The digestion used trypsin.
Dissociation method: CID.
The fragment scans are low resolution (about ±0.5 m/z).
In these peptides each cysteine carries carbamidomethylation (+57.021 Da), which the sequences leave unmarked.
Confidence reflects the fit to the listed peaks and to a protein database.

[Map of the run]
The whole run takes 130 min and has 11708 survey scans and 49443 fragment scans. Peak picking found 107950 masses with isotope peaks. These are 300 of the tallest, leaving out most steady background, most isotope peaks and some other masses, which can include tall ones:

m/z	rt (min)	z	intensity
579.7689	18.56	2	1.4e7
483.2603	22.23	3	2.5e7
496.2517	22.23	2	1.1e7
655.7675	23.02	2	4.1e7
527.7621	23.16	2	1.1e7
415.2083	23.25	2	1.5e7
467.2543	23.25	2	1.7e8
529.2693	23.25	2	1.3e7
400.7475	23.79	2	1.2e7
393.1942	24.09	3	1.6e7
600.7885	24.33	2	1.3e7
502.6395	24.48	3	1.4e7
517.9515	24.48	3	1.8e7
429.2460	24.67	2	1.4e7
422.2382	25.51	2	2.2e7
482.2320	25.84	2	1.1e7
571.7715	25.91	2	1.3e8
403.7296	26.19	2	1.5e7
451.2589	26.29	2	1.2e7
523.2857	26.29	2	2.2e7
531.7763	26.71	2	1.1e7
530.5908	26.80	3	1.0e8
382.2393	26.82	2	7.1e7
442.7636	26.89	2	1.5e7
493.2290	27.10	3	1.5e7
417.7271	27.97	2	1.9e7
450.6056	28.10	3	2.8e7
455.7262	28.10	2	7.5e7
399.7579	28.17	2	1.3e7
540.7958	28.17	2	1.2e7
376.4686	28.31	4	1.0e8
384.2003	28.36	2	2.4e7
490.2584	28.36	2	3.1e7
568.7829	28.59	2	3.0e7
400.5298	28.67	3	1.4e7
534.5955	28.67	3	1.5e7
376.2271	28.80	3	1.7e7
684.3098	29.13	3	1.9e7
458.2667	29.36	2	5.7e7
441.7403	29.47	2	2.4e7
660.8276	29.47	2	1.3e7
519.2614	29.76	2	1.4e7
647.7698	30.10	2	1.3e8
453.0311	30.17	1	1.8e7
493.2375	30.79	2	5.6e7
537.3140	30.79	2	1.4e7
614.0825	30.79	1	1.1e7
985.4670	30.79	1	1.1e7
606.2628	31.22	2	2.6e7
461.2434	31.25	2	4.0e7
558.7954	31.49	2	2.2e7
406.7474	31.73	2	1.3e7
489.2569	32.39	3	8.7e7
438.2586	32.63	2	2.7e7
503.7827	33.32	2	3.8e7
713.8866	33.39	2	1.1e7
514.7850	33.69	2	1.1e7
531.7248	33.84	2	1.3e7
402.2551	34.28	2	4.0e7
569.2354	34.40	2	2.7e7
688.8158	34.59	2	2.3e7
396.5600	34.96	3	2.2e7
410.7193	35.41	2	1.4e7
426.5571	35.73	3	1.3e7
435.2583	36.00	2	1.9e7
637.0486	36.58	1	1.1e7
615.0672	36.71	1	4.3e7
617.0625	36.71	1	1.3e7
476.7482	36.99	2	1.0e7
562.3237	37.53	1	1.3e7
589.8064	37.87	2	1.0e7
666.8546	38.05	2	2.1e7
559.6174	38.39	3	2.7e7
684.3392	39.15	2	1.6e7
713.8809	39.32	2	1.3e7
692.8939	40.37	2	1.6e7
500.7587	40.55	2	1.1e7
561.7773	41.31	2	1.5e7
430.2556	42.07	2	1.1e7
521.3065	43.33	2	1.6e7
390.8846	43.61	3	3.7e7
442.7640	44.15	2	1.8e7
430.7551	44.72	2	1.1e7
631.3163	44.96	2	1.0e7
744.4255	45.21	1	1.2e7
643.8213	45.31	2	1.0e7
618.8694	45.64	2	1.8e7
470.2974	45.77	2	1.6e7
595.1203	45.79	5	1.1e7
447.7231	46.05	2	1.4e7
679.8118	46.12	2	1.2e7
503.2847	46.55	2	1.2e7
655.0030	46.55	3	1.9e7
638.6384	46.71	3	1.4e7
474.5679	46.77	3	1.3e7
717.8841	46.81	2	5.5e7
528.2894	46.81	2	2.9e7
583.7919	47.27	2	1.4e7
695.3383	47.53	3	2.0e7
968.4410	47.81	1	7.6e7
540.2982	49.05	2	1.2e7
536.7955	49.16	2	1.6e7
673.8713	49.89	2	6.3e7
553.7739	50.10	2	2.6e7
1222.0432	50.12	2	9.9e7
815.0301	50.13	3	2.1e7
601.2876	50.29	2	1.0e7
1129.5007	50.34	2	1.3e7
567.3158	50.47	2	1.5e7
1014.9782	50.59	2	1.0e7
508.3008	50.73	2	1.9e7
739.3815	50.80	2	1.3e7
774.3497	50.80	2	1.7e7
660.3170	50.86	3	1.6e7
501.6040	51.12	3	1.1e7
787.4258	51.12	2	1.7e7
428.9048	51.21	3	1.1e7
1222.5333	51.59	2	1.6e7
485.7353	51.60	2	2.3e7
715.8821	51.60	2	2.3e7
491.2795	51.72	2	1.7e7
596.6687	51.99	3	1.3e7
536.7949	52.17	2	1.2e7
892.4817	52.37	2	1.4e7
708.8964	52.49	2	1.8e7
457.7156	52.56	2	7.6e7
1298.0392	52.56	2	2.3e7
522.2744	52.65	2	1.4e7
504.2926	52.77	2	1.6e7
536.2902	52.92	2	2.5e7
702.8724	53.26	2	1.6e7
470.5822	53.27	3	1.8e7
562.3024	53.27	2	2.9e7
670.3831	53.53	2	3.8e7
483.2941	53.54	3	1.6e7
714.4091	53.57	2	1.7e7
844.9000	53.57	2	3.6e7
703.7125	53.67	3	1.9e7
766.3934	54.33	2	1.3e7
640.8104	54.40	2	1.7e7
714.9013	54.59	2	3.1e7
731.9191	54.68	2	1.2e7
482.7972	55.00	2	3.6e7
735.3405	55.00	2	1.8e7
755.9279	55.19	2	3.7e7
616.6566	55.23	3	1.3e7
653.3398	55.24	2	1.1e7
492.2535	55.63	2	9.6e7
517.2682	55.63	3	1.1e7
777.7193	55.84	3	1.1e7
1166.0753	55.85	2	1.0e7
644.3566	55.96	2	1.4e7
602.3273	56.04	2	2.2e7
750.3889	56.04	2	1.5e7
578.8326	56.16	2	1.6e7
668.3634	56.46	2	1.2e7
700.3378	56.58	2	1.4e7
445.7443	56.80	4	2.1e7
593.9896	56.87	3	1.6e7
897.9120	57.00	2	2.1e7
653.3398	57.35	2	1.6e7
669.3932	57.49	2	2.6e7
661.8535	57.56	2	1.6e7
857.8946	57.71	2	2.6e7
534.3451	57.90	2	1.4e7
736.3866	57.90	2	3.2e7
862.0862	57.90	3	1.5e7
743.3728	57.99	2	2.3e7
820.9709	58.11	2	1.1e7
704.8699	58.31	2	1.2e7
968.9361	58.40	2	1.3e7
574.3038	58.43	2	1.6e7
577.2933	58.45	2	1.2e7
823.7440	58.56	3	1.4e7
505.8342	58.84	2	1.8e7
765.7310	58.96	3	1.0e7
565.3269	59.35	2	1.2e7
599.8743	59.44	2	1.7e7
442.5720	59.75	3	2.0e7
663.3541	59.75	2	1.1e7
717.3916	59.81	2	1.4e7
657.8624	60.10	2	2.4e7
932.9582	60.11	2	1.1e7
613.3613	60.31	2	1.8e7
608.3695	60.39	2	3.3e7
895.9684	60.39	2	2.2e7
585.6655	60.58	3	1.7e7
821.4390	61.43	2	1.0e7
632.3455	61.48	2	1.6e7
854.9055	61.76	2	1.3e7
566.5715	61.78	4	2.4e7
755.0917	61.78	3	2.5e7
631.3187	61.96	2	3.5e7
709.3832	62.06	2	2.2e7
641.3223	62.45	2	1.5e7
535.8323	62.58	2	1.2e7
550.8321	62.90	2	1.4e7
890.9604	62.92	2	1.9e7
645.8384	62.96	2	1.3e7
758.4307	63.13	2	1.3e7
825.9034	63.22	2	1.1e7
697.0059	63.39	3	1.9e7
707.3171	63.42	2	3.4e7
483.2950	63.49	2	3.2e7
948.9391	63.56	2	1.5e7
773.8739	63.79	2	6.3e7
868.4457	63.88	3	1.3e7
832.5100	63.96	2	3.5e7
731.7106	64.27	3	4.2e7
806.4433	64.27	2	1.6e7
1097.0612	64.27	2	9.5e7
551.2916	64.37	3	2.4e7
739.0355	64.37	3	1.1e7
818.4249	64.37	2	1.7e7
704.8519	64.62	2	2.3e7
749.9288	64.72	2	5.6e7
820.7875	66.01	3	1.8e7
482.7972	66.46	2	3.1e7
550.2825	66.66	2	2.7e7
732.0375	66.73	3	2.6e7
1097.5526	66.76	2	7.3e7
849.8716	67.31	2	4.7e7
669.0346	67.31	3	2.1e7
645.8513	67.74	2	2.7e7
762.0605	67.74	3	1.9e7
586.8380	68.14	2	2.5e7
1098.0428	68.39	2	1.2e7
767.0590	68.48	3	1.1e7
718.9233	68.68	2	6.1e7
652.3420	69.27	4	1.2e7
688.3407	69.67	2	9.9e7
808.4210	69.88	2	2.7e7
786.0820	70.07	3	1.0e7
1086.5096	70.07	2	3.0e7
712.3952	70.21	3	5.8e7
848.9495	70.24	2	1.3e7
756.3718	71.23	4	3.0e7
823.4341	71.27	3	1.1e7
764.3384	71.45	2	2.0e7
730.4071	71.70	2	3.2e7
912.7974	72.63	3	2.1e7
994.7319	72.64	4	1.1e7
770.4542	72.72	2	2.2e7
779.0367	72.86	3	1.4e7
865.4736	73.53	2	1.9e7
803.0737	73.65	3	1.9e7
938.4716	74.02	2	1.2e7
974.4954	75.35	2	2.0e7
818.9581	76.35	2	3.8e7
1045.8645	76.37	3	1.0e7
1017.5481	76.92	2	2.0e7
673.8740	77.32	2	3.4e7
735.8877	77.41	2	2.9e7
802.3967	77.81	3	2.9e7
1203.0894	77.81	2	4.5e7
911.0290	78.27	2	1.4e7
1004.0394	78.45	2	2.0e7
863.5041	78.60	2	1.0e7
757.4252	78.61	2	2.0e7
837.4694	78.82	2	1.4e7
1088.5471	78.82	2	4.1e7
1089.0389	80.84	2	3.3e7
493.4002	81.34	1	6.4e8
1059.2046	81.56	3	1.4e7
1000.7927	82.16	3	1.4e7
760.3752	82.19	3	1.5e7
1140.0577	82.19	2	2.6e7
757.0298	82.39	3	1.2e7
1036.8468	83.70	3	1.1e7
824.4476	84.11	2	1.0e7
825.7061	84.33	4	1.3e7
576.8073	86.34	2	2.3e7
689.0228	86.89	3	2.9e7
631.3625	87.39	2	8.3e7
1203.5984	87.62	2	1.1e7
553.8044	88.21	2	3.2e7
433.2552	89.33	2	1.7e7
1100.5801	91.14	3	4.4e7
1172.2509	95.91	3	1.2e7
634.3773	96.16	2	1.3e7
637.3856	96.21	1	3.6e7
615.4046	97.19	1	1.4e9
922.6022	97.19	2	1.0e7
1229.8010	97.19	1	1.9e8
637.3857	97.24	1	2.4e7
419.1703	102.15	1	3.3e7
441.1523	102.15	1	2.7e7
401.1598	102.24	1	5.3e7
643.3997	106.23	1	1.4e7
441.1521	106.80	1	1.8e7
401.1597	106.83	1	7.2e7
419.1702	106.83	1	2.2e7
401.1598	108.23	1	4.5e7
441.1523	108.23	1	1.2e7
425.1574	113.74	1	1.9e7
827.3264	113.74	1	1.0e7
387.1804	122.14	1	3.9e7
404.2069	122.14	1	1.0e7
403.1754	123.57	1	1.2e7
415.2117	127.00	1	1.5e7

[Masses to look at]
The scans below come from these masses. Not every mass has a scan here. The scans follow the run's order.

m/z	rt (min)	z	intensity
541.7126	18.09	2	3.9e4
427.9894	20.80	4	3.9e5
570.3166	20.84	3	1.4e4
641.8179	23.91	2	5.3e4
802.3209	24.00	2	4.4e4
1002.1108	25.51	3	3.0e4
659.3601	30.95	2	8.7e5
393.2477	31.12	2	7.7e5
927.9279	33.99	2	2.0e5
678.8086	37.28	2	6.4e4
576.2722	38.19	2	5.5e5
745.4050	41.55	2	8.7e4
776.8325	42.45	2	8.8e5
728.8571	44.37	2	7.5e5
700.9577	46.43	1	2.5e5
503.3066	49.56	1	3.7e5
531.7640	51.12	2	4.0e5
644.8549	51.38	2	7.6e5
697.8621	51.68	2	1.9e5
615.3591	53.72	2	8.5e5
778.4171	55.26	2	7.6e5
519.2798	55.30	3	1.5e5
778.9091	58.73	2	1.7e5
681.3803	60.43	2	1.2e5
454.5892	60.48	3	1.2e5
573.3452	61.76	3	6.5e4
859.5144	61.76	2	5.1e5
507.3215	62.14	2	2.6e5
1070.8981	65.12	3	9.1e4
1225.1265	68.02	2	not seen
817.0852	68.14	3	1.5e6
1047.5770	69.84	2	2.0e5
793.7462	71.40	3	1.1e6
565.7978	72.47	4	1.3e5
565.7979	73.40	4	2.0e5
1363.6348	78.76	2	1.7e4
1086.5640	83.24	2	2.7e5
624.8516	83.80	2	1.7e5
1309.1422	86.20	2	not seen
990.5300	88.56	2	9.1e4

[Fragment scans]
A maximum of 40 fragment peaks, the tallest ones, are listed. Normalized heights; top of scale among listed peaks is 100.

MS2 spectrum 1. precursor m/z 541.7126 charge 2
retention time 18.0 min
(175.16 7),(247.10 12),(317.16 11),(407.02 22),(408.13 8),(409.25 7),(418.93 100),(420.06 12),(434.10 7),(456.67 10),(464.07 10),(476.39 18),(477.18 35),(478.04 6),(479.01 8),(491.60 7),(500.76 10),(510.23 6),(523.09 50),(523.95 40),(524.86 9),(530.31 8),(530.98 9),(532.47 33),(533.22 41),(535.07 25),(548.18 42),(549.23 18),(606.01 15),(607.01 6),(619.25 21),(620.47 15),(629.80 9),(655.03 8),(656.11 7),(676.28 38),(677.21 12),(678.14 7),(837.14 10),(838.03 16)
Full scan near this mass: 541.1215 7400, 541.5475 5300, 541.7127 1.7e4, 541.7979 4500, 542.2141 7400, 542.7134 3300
Assignments: 418.93 -> y8++ | 548.18 -> y5 | 676.28 -> y7 | 477.18 -> y4 | 532.47 -> prec-H2O++ | 535.07 -> b5 | 407.02 -> b3 | 619.25 -> y6 | 476.39 -> y9++ | 549.23 -> y5 iso1 | 606.01 -> b6 | 247.10 -> b2 | 677.21 -> y7 iso1 | 317.16 -> y3 | 464.07 -> b4 | 837.14 -> b8 | 408.13 -> b3 iso1 | 175.16 -> y1 | 607.01 -> b6 iso1 | 478.04 -> y4 iso1
First choice: MDCGAACAAR (firm, 99%)

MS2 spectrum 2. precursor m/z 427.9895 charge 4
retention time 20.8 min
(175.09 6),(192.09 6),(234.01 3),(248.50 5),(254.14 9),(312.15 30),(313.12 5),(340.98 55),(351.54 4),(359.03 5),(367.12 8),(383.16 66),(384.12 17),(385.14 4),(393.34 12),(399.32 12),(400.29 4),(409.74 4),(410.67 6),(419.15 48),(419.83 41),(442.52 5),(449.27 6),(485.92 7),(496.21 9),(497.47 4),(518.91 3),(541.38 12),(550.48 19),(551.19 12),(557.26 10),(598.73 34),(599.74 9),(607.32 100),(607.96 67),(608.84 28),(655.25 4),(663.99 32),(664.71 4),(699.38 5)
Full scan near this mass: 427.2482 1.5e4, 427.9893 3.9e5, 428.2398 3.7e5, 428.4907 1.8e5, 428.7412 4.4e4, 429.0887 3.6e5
Assignments: 607.32 -> b10++ | 607.96 -> y10++ | 383.16 -> y3 | 663.99 -> b11++ | 312.15 -> y2 | 550.48 -> b9++ | 384.12 -> y3 iso1 | 541.38 -> b9-H2O++ | 557.26 -> y9++ | 254.14 -> b2 | 496.21 -> y4 | 367.12 -> b3 | 192.09 -> y3++ | 175.09 -> y1 | 699.38 -> b12++
First choice: RPLQTSRPYNIAHR (firm, 99%)

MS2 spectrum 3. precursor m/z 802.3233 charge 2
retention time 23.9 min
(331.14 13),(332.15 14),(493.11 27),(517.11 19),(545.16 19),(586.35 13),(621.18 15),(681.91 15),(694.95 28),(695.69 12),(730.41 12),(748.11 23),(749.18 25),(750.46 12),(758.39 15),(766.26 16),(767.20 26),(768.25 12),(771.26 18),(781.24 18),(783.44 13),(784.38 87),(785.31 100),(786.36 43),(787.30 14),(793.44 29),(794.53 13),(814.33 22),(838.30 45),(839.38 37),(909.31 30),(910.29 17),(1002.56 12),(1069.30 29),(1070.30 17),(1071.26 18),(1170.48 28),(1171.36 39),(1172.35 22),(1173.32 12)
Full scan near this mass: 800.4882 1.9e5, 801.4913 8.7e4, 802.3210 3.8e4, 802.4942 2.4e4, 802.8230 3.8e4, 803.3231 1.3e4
Assignments: 838.30 -> y8 | 909.31 -> y9 | 793.44 -> prec-H2O++ | 1069.30 -> y10 | 694.95 -> y13++ | 1170.48 -> y11 | 493.11 -> y5 | 748.11 -> b8-H2O | 517.11 -> b6-H2O | 781.24 -> y7 | 910.29 -> y9 iso1 | 1070.30 -> y10 iso1 | 766.26 -> b8 | 621.18 -> y6 | 730.41 -> y14++
First choice: SGASMTCAGCQGTGMK (firm, 99%)

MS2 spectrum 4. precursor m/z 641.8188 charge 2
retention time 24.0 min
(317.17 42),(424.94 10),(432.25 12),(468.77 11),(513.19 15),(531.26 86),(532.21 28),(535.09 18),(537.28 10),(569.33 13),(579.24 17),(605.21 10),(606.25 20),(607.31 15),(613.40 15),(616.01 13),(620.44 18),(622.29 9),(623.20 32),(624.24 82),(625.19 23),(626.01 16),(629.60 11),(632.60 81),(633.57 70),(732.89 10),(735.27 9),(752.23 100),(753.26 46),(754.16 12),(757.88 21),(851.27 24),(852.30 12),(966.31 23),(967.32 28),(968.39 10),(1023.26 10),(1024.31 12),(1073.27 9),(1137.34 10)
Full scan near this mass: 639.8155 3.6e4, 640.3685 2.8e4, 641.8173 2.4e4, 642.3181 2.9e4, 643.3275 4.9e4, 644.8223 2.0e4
Assignments: 752.23 -> b6 | 531.26 -> y5 | 632.60 -> prec-H2O++ | 753.26 -> b6 iso1 | 317.17 -> y3 | 532.21 -> y5 iso1 | 851.27 -> b7 | 966.31 -> b8 | 513.19 -> y5-H2O | 432.25 -> y4 | 852.30 -> b7 iso1 | 1023.26 -> b9 | 735.27 -> b6-NH3
First choice: RESTYDVN[Deamidated]GIK (tentative, 60%)

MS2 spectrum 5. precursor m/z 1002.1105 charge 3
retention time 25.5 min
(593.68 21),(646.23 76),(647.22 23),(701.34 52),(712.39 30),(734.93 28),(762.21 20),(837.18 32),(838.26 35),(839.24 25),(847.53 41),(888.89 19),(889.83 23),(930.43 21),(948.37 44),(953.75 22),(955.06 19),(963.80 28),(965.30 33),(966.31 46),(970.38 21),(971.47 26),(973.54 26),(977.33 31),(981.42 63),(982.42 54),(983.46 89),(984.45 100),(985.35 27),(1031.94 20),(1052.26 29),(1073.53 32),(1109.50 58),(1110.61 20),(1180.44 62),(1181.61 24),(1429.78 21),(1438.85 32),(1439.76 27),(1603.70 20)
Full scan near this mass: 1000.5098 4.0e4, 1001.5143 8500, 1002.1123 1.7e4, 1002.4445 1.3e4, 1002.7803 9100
Assignments: 646.23 -> y6 | 981.42 -> y9 | 1180.44 -> b21++ | 1109.50 -> y11 | 701.34 -> b12++ | 948.37 -> b16++ | 847.53 -> b14++ | 1438.85 -> y26++ | 1073.53 -> y20++ | 977.33 -> b17++ | 1052.26 -> y10 | 647.22 -> y6 iso1 | 930.43 -> y25+++ | 1429.78 -> y26-H2O++ | 1603.70 -> y15 | 1110.61 -> y11 iso1 | 1031.94 -> b19-H2O++ | 888.89 -> b15-H2O++
First choice: KSQEEQERPSSDYETTGAGYDSAQGQR (good, 90%)

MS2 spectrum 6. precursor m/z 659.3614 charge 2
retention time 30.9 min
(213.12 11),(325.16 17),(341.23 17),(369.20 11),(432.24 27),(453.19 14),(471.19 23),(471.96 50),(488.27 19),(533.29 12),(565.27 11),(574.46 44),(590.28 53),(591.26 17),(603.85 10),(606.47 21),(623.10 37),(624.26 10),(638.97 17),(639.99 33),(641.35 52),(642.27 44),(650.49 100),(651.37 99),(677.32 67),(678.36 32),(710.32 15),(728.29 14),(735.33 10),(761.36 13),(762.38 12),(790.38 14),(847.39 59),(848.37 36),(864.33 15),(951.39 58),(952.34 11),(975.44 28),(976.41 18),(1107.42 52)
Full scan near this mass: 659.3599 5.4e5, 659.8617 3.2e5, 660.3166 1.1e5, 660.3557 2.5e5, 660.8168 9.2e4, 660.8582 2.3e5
Assignments: 650.49 -> prec-H2O++ | 677.32 -> y7 | 847.39 -> y9 | 590.28 -> y6 | 641.35 -> b7 | 574.46 -> y12++ | 848.37 -> y9 iso1 | 678.36 -> y7 iso1 | 975.44 -> y10 | 432.24 -> y4 | 471.19 -> b5 | 488.27 -> y10++ | 976.41 -> y10 iso1 | 325.16 -> b4-H2O | 591.26 -> y6 iso1 | 710.32 -> b8-H2O | 790.38 -> y8 | 453.19 -> b5-H2O | 728.29 -> b8 | 533.29 -> y5 | 565.27 -> y12-H2O++
First choice: VATAQGLSGTGSLR (firm, 99%)

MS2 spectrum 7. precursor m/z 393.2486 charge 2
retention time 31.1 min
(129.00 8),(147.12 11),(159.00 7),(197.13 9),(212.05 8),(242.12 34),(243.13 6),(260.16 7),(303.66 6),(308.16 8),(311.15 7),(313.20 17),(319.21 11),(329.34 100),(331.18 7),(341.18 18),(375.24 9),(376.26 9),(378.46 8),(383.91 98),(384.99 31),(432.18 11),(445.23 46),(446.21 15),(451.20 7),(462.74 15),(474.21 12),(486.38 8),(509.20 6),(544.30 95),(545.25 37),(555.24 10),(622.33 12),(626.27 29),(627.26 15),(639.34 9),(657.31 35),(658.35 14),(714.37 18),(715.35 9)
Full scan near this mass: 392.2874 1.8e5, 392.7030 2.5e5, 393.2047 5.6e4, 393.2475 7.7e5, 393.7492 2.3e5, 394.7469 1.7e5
Assignments: 329.34 -> y6++ | 383.91 -> prec-H2O++ | 544.30 -> y5 | 445.23 -> y4 | 545.25 -> y5 iso1 | 657.31 -> y6 | 242.12 -> b3 | 341.18 -> b4 | 714.37 -> y7 | 313.20 -> y3-H2O or a4 | 446.21 -> y4 iso1 | 658.35 -> y6 iso1 | 622.33 -> b7-NH3 | 147.12 -> y1 | 639.34 -> b7 | 715.35 -> y7 iso1 | 129.00 -> b2 | 331.18 -> y3 | 260.16 -> y2 | 509.20 -> b6-NH3
First choice: AGLVNALK (firm, 98%)

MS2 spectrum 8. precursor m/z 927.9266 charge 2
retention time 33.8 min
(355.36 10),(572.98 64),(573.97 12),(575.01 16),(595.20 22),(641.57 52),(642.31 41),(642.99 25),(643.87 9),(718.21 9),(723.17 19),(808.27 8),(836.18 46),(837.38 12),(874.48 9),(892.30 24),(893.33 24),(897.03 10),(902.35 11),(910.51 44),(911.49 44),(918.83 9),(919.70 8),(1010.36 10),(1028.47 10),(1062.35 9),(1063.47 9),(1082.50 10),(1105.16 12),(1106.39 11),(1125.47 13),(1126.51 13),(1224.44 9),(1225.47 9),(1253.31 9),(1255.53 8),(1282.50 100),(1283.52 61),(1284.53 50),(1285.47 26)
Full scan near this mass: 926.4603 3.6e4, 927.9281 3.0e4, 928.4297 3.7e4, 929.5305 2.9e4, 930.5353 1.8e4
Assignments: 836.18 -> y6 | 892.30 -> y17++ | 595.20 -> y4 | 723.17 -> y5 | 1125.47 -> y9 | 837.38 -> y6 iso1 | 1010.36 -> y8 | 918.83 -> prec-H2O++ | 1253.31 -> y11
First choice: AIGSGSEGADSSLQEQYR (good, 90%)

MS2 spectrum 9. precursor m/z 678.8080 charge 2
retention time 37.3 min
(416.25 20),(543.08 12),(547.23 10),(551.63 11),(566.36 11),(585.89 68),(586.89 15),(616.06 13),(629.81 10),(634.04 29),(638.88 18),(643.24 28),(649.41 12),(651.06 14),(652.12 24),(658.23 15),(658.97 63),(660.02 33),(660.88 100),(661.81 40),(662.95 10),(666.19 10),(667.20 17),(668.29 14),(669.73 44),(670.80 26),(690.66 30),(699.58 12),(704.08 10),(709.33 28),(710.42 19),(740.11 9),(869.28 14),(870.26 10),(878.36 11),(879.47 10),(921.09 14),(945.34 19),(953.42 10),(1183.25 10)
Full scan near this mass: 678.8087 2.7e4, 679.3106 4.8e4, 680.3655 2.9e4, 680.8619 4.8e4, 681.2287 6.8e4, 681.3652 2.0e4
Assignments: 585.89 -> y9++ | 669.73 -> prec-H2O++ | 416.25 -> y3 | 878.36 -> y7 | 547.23 -> y4
First choice: SVYEDESMQIR (good, 95%)

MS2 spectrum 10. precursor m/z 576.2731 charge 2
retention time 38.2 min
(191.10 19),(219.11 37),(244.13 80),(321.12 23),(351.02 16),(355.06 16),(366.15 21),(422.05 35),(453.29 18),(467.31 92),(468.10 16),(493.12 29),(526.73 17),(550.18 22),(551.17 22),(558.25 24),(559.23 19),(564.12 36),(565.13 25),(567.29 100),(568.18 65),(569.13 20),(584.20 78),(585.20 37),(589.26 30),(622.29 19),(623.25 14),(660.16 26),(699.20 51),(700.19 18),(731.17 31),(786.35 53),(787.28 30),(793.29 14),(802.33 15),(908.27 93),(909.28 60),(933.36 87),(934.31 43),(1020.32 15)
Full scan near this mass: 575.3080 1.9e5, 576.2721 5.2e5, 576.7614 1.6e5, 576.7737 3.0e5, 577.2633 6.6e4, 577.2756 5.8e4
Assignments: 567.29 -> prec-H2O++ | 908.27 -> b8 | 467.31 -> y8++ | 933.36 -> y8 | 244.13 -> y2 | 584.20 -> y5 | 909.28 -> b8 iso1 | 786.35 -> y7 | 699.20 -> y6 | 934.31 -> y8 iso1 | 219.11 -> b2 | 585.20 -> y5 iso1 | 787.28 -> y7 iso1 | 550.18 -> b5-H2O | 366.15 -> b3 | 191.10 -> a2 | 700.19 -> y6 iso1 | 453.29 -> b4 | 793.29 -> b7
First choice: FAFSDPQDPK (firm, 99%)

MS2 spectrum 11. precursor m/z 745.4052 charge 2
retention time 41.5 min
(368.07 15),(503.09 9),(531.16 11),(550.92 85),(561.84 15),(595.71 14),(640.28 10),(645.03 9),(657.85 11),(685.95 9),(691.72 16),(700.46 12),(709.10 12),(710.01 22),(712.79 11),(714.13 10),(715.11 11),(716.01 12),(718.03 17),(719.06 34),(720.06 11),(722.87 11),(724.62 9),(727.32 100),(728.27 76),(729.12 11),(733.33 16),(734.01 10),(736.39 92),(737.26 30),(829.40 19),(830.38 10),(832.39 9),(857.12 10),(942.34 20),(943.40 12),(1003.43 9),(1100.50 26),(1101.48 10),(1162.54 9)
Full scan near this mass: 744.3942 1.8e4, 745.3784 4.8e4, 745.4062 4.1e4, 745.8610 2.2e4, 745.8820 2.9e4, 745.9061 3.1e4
Assignments: 736.39 -> prec-H2O++ | 942.34 -> y9 | 829.40 -> y8 | 368.07 -> b5-NH3 | 943.40 -> y9 iso1 | 715.11 -> y7 | 531.16 -> b6-NH3 | 830.38 -> y8 iso1 | 1162.54 -> y11
First choice: QGAAGYINTTVVAPK (good, 90%)

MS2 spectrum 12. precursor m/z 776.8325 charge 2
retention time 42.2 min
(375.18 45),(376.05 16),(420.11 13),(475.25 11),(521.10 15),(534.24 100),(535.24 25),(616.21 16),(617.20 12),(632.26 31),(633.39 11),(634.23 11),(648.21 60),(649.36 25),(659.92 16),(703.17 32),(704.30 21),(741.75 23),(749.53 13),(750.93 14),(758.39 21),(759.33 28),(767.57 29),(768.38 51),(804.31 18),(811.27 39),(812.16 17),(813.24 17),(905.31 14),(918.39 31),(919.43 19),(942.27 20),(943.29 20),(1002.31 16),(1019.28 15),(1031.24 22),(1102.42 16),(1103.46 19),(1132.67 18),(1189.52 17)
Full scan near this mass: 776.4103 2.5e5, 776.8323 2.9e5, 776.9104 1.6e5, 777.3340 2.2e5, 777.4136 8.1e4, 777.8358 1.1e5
Assignments: 534.24 -> y4 | 648.21 -> y5 | 811.27 -> y6 | 767.57 -> prec-H2O++ | 535.24 -> y4 iso1 | 649.36 -> y5 iso1 | 942.27 -> y7 | 1189.52 -> y9 | 812.16 -> y6 iso1 | 1102.42 -> y8 | 659.92 -> y10++ | 1002.31 -> b8-NH3 | 1019.28 -> b8 | 905.31 -> b7 | 420.11 -> y3-NH3
First choice: YAESCMYNPVYR (firm, 99%)

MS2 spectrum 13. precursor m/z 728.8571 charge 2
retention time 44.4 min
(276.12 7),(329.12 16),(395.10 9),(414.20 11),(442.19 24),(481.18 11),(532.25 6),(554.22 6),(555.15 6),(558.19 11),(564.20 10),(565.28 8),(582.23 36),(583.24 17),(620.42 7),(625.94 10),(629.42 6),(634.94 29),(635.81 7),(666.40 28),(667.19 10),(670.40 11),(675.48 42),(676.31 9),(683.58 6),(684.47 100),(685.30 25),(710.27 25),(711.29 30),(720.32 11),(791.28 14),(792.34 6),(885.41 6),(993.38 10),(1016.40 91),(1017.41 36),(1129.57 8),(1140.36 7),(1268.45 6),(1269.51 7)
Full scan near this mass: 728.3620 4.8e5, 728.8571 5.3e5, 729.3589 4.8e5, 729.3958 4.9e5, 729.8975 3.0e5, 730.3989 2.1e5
Assignments: 684.47 -> b12++ | 675.48 -> b12-H2O++ | 634.94 -> b11++ | 666.40 -> y6 | 791.28 -> b7 | 993.38 -> b9 | 1140.36 -> b10 | 276.12 -> a2 | 1268.45 -> b11 | 792.34 -> b7 iso1 | 532.25 -> b4
First choice: RFVESTAN[Deamidated]SFQVA (good, 95%)

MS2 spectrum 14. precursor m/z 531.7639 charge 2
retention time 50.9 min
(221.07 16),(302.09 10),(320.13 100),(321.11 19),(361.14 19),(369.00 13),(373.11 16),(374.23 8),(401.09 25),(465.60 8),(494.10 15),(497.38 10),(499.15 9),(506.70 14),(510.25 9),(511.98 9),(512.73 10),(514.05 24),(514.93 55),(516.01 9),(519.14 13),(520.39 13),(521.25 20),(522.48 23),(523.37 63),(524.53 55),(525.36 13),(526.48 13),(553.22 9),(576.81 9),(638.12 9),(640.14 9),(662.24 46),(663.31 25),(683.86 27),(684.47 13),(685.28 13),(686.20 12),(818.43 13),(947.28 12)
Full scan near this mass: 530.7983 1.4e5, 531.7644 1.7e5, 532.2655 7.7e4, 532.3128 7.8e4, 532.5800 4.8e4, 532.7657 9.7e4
Assignments: 662.24 -> y5 | 401.09 -> b4 | 663.31 -> y5 iso1 | 361.14 -> y2 | 818.43 -> y7 | 947.28 -> y8 | 302.09 -> b3
First choice: DEGVTSLWR (firm, 98%)

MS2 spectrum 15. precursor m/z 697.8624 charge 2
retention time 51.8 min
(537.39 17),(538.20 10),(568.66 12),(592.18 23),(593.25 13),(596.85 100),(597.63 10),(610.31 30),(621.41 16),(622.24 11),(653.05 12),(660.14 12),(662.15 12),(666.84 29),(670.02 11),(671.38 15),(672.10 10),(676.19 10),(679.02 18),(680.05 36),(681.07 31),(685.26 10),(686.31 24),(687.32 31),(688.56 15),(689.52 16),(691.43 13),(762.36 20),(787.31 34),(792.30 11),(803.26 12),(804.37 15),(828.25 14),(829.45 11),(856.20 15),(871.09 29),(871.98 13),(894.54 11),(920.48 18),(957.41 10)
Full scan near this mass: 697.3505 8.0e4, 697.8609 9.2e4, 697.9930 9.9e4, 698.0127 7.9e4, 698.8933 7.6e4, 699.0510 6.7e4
Assignments: 686.31 -> b7-H2O | 592.18 -> y6 | 804.37 -> y8 | 691.43 -> y7 | 803.26 -> b8
First choice: LGADSFLVSTDAAK (tentative, 60%)

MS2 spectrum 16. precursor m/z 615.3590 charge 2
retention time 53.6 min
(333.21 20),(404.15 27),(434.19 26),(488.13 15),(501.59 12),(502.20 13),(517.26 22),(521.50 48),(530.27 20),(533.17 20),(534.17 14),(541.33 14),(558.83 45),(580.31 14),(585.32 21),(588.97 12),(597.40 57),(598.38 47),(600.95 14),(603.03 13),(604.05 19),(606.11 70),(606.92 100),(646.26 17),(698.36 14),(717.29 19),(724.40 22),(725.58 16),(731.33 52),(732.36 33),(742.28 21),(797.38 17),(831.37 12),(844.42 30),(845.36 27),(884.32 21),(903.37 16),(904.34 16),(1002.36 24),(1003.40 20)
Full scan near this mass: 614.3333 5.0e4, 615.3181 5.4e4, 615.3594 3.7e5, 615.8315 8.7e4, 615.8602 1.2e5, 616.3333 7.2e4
Assignments: 606.11 -> prec-H2O++ | 731.33 -> y7 | 558.83 -> y11++ | 844.42 -> y8 | 404.15 -> y4 | 517.26 -> y5 | 333.21 -> y3 | 530.27 -> y10++
First choice: LGSQLDVLASVK (firm, 98%)

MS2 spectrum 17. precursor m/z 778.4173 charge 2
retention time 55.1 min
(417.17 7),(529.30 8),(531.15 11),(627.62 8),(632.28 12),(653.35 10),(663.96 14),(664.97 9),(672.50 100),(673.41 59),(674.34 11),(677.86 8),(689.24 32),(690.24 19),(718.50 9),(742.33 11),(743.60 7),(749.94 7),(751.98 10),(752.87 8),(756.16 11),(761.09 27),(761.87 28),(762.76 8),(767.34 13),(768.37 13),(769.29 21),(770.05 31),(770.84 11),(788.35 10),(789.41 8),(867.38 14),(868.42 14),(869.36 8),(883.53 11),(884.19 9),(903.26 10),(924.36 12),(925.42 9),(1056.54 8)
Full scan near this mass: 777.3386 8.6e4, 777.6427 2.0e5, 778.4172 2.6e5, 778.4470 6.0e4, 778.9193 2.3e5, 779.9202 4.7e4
Assignments: 672.50 -> y12++ | 689.24 -> y6 | 769.29 -> prec-H2O++ | 690.24 -> y6 iso1 | 867.38 -> b8 | 924.36 -> b9 | 632.28 -> y5 | 531.15 -> y4 | 903.26 -> y8 | 653.35 -> b6 | 788.35 -> y7 | 925.42 -> b9 iso1 | 417.17 -> y3
First choice: VLPVMLDVGTNNQR (firm, 99%)

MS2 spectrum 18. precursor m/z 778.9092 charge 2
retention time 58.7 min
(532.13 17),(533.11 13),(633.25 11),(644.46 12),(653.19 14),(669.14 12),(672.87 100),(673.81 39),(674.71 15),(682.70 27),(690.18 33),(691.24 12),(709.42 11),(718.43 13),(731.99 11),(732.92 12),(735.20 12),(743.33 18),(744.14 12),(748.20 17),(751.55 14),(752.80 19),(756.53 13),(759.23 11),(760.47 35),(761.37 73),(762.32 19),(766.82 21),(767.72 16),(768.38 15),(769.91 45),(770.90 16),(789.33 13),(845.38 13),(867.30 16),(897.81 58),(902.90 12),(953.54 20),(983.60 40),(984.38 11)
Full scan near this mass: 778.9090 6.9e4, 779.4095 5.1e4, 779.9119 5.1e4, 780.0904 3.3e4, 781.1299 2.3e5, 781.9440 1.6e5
Assignments: 672.87 -> y12++ | 769.91 -> prec-H2O++ | 690.18 -> y6 | 532.13 -> y4 | 867.30 -> b8 | 768.38 -> b7 | 653.19 -> b6 | 789.33 -> y7 | 691.24 -> y6 iso1 | 633.25 -> y5
First choice: VLPVMLDVGTN[Deamidated]NQR (speculative, 30%); else VLPVMLDVGTNN[Deamidated]QR (speculative, 20%); else VLPVMLDVGTNNQ[Deamidated]R (speculative, 15%)

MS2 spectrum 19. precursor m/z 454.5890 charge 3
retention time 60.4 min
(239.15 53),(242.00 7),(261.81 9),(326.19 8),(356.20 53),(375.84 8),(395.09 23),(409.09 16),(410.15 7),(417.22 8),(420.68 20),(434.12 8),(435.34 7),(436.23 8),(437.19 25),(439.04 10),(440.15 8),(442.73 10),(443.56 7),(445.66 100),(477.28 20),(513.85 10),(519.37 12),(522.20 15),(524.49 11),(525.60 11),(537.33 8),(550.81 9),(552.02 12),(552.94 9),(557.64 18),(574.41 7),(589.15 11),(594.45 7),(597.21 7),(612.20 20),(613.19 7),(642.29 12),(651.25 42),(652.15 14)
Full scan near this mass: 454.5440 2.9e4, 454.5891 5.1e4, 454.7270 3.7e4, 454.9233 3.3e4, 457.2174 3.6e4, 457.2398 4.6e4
Assignments: 356.20 -> b6++ | 651.25 -> y5 | 477.28 -> b8++ | 612.20 -> b5 | 420.68 -> b7++ | 409.09 -> y3 | 522.20 -> y4 | 652.15 -> y5 iso1 | 550.81 -> b9++ | 375.84 -> y6++ | 326.19 -> y5++ | 242.00 -> a2 | 613.19 -> b5 iso1
First choice: RIDNLVEIFSR (firm, 99%)

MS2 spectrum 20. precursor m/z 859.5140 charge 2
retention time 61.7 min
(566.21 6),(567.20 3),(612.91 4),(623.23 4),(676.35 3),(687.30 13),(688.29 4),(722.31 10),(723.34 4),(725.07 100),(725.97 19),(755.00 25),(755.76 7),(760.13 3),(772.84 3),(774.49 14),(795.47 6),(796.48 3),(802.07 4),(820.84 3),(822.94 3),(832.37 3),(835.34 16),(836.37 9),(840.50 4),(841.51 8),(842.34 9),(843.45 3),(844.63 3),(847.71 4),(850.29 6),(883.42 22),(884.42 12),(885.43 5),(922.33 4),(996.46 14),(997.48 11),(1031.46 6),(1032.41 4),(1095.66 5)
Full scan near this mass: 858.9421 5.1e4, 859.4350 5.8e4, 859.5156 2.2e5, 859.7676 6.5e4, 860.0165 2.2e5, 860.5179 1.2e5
Assignments: 725.07 -> y15++ | 883.42 -> y9 | 835.34 -> b9 | 996.46 -> y10 | 774.49 -> y16++ | 687.30 -> y7 | 884.42 -> y9 iso1 | 997.48 -> y10 iso1 | 722.31 -> b8 | 836.37 -> b9 iso1 | 1031.46 -> b11 | 1095.66 -> y11 | 688.29 -> y7 iso1 | 1032.41 -> b11 iso1 | 623.23 -> b7 | 723.34 -> b8 iso1
First choice: VAVPAGQVLPVPSGVSLK (good, 90%)

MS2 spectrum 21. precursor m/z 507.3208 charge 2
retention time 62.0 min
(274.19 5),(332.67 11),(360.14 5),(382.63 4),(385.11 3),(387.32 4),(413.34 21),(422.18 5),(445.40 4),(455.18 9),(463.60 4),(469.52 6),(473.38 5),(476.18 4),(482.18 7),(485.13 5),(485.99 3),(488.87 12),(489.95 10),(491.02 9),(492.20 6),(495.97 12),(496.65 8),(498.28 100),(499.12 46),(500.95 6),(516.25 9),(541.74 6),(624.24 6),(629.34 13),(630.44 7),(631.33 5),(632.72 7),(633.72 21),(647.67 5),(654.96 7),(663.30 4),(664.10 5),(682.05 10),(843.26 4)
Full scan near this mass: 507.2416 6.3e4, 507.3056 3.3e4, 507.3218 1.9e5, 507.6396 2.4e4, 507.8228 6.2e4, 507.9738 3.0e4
Assignments: 413.34 -> y7-H2O++ | 629.34 -> y5 | 516.25 -> y4 | 630.44 -> y5 iso1 | 422.18 -> y7++ | 274.19 -> y2 | 387.32 -> y3 | 385.11 -> b4
First choice: IGTLLELVR (good, 95%)

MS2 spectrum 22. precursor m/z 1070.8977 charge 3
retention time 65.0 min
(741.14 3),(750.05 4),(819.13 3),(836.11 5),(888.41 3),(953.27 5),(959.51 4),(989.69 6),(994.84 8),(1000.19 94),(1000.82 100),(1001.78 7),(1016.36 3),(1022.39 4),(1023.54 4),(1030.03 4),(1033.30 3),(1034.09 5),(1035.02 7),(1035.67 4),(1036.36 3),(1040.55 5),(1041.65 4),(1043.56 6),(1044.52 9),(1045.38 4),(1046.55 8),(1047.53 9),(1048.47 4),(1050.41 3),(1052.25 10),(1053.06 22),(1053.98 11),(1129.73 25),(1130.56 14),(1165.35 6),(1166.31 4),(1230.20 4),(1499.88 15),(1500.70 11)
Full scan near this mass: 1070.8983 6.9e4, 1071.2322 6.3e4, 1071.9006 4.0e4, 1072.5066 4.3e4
Assignments: 1000.19 -> y28+++ | 1129.73 -> y21++ | 1499.88 -> y28++ | 1165.35 -> y22++ | 953.27 -> b9 | 959.51 -> y9 | 1050.41 -> b10
First choice: IVPENEAEAPPPPIKPSDEQISLADVDVIK (tentative, 60%)

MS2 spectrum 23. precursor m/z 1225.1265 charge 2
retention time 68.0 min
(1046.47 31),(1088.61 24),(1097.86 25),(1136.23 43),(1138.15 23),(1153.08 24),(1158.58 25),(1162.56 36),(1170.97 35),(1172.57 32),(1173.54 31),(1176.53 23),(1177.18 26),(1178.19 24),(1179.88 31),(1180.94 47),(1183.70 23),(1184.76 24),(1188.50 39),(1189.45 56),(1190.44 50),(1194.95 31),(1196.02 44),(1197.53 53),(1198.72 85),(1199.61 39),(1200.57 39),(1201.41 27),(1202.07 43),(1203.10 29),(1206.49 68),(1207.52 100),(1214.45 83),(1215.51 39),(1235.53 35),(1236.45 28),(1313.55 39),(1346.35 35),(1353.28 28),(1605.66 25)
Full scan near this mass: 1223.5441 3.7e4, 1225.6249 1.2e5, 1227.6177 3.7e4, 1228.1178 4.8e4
Assignments: 1214.45 -> y10 | 1215.51 -> y10 iso1 | 1313.55 -> y11 | 1235.53 -> b11 | 1046.47 -> y8 | 1236.45 -> b11 iso1 | 1605.66 -> y13 | 1138.15 -> y19++
First choice: SSGLLKEEYEVPASWWVVQNK (good, 90%)

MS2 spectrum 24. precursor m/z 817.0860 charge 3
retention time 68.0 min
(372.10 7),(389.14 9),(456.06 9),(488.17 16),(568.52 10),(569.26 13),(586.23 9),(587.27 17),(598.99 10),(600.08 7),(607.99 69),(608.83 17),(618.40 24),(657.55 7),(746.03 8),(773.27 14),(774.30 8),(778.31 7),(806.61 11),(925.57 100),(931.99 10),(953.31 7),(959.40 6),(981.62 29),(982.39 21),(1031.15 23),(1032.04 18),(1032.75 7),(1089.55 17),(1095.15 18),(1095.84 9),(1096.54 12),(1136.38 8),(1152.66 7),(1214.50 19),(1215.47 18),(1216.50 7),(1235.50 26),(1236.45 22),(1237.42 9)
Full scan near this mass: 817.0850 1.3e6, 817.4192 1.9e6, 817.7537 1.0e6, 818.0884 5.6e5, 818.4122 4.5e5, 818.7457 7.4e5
Assignments: 607.99 -> y10++ | 981.62 -> b17++ | 1235.50 -> b11 | 618.40 -> b11++ | 1031.15 -> b18++ | 1236.45 -> b11 iso1 | 1214.50 -> y10 | 1095.15 -> b19++ | 1215.47 -> y10 iso1 | 587.27 -> y5 | 488.17 -> y4 | 773.27 -> y6 | 569.26 -> b6-NH3 or y5-H2O | 568.52 -> b10++ | 931.99 -> b16++ | 389.14 -> y3 | 586.23 -> b6 | 1136.38 -> b10 | 746.03 -> b14++ | 774.30 -> y6 iso1 | 372.10 -> y3-NH3 | 959.40 -> y7
First choice: SSGLLKEEYEVPASWWVVQNK (good, 90%)

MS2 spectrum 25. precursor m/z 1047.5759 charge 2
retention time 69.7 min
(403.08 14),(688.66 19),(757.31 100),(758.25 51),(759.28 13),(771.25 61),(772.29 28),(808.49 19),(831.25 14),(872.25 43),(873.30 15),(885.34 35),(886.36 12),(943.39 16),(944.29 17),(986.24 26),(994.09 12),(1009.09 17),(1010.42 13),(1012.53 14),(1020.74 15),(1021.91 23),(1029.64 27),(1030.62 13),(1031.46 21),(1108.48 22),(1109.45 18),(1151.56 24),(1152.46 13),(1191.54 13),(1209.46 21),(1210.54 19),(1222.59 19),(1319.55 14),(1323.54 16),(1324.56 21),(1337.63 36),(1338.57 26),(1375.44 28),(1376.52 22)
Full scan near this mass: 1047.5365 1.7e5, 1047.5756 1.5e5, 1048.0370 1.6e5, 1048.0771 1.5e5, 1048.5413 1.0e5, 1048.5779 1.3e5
Assignments: 771.25 -> y7 | 872.25 -> y8 | 772.29 -> y7 iso1 | 1151.56 -> b12 | 1209.46 -> y12-NH3 | 1210.54 -> y12-NH3 iso1 | 1222.59 -> b13 | 943.39 -> y9 | 1323.54 -> b14 | 873.30 -> y8 iso1 | 1152.46 -> b12 iso1
First choice: AIEIAAGELIAVATPGEVNQK (tentative, 60%)

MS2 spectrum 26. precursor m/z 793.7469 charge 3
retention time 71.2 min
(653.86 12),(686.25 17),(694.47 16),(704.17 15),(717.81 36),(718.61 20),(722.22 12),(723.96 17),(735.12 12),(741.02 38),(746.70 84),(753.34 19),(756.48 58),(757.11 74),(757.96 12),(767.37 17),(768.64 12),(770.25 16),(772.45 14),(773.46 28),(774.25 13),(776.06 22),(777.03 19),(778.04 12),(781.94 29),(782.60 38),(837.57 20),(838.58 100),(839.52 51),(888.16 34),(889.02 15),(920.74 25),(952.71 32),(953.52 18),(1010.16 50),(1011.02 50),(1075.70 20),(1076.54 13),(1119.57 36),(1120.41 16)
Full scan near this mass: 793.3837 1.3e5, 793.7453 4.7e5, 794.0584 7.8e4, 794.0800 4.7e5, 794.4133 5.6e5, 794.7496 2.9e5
Assignments: 838.58 -> y15++ | 746.70 -> y20+++ | 1010.16 -> y18++ | 1119.57 -> y20++ | 717.81 -> y13++ or y19+++ | 888.16 -> y16++ | 952.71 -> y17++ | 781.94 -> y14++ | 1075.70 -> y19++ | 686.25 -> b7-H2O | 770.25 -> y21+++ | 704.17 -> b7 | 653.86 -> y12++ | 722.22 -> y6
First choice: AASMDEVLQQADVVSLHPILDK (firm, 99%)

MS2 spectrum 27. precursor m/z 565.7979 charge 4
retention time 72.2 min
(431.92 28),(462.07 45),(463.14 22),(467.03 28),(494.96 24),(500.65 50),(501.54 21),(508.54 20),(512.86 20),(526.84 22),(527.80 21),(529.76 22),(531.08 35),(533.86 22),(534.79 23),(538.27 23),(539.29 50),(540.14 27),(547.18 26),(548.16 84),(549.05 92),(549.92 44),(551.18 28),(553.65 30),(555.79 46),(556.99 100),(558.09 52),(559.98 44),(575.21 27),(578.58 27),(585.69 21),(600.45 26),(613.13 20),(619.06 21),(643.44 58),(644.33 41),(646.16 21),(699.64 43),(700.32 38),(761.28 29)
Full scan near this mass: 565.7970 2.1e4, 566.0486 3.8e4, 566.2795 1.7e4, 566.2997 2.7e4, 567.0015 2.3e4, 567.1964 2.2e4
Assignments: 643.44 -> b11++ | 462.07 -> y4 | 699.64 -> b12++ | 553.65 -> y10++ | 761.28 -> y7 | 575.21 -> y5 | 646.16 -> y6
First choice: KPSAHPPYFEMITDAITTLK (good, 90%)

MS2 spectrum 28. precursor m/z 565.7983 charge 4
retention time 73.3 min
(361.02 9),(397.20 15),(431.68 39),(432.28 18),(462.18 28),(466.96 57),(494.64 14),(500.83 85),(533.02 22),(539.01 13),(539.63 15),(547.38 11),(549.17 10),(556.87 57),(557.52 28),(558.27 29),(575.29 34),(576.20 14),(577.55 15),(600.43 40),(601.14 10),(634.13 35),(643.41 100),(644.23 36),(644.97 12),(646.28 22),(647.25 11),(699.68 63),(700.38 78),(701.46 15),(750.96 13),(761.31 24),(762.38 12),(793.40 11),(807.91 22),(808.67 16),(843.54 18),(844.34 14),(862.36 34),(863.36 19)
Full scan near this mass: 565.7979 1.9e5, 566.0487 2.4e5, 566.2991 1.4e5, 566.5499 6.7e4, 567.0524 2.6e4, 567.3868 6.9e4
The same precursor as scan 27. Recurring here: scan 27's b11++, b12++, y4, y5, y6 and y7.
Assignments: 643.41 -> b11++ | 500.83 -> b13+++ | 699.68 -> b12++ | 466.96 -> b12+++ | 600.43 -> b16+++ | 431.68 -> y8++ | 634.13 -> b17+++ or b11-H2O++ | 862.36 -> y8 | 575.29 -> y5 | 558.27 -> y5-NH3 | 462.18 -> y4 | 761.31 -> y7 | 807.91 -> b14++ | 646.28 -> y6 | 863.36 -> y8 iso1 | 843.54 -> b15++ | 576.20 -> y5 iso1 | 762.38 -> y7 iso1 | 647.25 -> y6 iso1 | 361.02 -> y3
First choice: KPSAHPPYFEMITDAITTLK (good, 90%)

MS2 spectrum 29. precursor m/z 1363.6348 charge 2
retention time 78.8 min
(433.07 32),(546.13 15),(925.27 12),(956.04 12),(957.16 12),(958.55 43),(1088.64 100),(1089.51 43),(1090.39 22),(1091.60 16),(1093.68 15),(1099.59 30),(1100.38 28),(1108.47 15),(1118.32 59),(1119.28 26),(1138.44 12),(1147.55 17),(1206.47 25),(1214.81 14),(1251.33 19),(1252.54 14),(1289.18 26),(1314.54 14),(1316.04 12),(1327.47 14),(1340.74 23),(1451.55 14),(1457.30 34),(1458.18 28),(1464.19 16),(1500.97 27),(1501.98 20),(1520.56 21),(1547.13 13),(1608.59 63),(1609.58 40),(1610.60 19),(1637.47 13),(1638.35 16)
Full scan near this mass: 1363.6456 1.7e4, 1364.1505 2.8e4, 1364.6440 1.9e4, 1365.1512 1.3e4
Assignments: 1608.59 -> b15 | 1118.32 -> y11 | 1609.58 -> b15 iso1 | 433.07 -> y4 | 1119.28 -> y11 iso1 | 1289.18 -> b25++ | 1206.47 -> b12 | 1520.56 -> y14 | 1147.55 -> b22++ | 546.13 -> y5
First choice: CVAHLIGEGLGVCELPAGDTMLPGEM (tentative, 60%)

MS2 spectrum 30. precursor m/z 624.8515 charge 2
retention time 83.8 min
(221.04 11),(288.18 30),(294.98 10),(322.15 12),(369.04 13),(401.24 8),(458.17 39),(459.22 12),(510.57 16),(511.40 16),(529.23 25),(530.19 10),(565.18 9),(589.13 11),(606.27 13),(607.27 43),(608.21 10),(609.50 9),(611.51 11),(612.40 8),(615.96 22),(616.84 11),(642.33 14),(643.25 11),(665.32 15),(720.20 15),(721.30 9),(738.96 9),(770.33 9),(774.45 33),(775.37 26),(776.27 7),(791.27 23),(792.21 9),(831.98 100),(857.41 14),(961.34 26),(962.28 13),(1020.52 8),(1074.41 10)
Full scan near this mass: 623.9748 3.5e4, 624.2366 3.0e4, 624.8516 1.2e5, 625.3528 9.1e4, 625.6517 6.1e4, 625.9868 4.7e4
Assignments: 607.27 -> b5 | 458.17 -> y4 | 288.18 -> y2 | 961.34 -> b9 | 529.23 -> y5 | 791.27 -> b7 | 615.96 -> prec-H2O++ | 720.20 -> b6 | 857.41 -> y8 | 642.33 -> y6 | 962.28 -> b9 iso1 | 459.22 -> y4 iso1 | 589.13 -> b5-H2O | 530.19 -> y5 iso1 | 608.21 -> b5 iso1 | 1074.41 -> b10 | 792.21 -> b7 iso1 | 770.33 -> y7 | 721.30 -> b6 iso1 | 401.24 -> y3 | 1020.52 -> y9
First choice: DLYSQLAGILR (firm, 99%)

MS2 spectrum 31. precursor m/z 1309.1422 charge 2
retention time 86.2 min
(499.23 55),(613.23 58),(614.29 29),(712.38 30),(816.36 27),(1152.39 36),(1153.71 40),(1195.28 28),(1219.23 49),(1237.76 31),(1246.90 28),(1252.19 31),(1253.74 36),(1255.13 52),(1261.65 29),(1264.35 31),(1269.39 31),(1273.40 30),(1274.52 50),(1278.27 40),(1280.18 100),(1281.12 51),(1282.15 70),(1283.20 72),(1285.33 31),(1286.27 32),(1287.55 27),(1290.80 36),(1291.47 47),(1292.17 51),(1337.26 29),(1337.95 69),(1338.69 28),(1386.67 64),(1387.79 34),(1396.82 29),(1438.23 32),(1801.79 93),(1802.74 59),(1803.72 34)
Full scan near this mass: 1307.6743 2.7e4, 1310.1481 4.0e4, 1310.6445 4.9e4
Assignments: 1801.79 -> y16 | 1802.74 -> y16 iso1 | 613.23 -> y5 | 499.23 -> y4 | 712.38 -> y6 | 614.29 -> y5 iso1 | 816.36 -> b8 | 1287.55 -> b13-H2O
First choice: LGSALMQDPSMSSMLENLVNPVQR (tentative, 60%)

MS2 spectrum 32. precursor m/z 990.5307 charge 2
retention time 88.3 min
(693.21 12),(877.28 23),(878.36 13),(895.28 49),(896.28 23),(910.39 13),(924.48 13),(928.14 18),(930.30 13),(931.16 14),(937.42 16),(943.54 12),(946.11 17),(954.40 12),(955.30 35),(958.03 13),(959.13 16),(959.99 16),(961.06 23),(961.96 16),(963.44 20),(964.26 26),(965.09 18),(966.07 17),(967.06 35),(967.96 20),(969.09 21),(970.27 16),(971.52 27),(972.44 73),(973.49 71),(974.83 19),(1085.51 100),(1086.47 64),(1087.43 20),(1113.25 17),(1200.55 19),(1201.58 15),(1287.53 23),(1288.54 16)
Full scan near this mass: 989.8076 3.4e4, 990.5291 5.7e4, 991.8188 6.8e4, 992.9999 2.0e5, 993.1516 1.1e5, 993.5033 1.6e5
Assignments: 1085.51 -> y11 | 1086.47 -> y11 iso1 | 895.28 -> b8 | 1287.53 -> y13 | 896.28 -> b8 iso1 | 877.28 -> b8-H2O | 1200.55 -> y12 | 1288.54 -> y13 iso1 | 1201.58 -> y12 iso1 | 878.36 -> b8-H2O iso1 | 693.21 -> b6
First choice: YTIAMLSDPPAALSVVFGK (tentative, 60%)

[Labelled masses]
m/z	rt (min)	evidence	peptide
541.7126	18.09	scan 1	MDCGAACAAR
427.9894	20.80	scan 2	RPLQTSRPYNIAHR
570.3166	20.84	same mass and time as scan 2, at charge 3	RPLQTSRPYNIAHR
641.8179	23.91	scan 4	RESTYDVN[Deamidated]GIK (uncertain)
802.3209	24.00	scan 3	SGASMTCAGCQGTGMK
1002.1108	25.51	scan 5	KSQEEQERPSSDYETTGAGYDSAQGQR
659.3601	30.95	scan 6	VATAQGLSGTGSLR
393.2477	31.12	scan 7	AGLVNALK
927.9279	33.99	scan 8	AIGSGSEGADSSLQEQYR
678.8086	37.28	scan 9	SVYEDESMQIR
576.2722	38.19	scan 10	FAFSDPQDPK
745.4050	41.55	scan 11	QGAAGYINTTVVAPK
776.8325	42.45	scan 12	YAESCMYNPVYR
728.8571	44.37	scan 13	RFVESTAN[Deamidated]SFQVA
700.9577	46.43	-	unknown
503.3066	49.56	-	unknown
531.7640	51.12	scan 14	DEGVTSLWR
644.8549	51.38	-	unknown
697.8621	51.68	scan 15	LGADSFLVSTDAAK (uncertain)
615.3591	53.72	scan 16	LGSQLDVLASVK
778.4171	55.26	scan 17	VLPVMLDVGTNNQR
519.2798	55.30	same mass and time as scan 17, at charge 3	VLPVMLDVGTNNQR
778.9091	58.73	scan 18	VLPVMLDVGTN[Deamidated]NQR (only a guess)
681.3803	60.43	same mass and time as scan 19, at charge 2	RIDNLVEIFSR
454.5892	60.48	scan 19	RIDNLVEIFSR
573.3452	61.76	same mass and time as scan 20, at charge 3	VAVPAGQVLPVPSGVSLK
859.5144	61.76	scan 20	VAVPAGQVLPVPSGVSLK
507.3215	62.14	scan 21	IGTLLELVR
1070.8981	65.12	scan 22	IVPENEAEAPPPPIKPSDEQISLADVDVIK (uncertain)
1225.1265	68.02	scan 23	SSGLLKEEYEVPASWWVVQNK
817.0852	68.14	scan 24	SSGLLKEEYEVPASWWVVQNK
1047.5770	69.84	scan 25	AIEIAAGELIAVATPGEVNQK (uncertain)
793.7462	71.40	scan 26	AASMDEVLQQADVVSLHPILDK
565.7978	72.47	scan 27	KPSAHPPYFEMITDAITTLK
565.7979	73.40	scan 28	KPSAHPPYFEMITDAITTLK
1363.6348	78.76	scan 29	CVAHLIGEGLGVCELPAGDTMLPGEM (uncertain)
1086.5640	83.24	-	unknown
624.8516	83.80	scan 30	DLYSQLAGILR
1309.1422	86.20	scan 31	LGSALMQDPSMSSMLENLVNPVQR (uncertain)
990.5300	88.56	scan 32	YTIAMLSDPPAALSVVFGK (uncertain)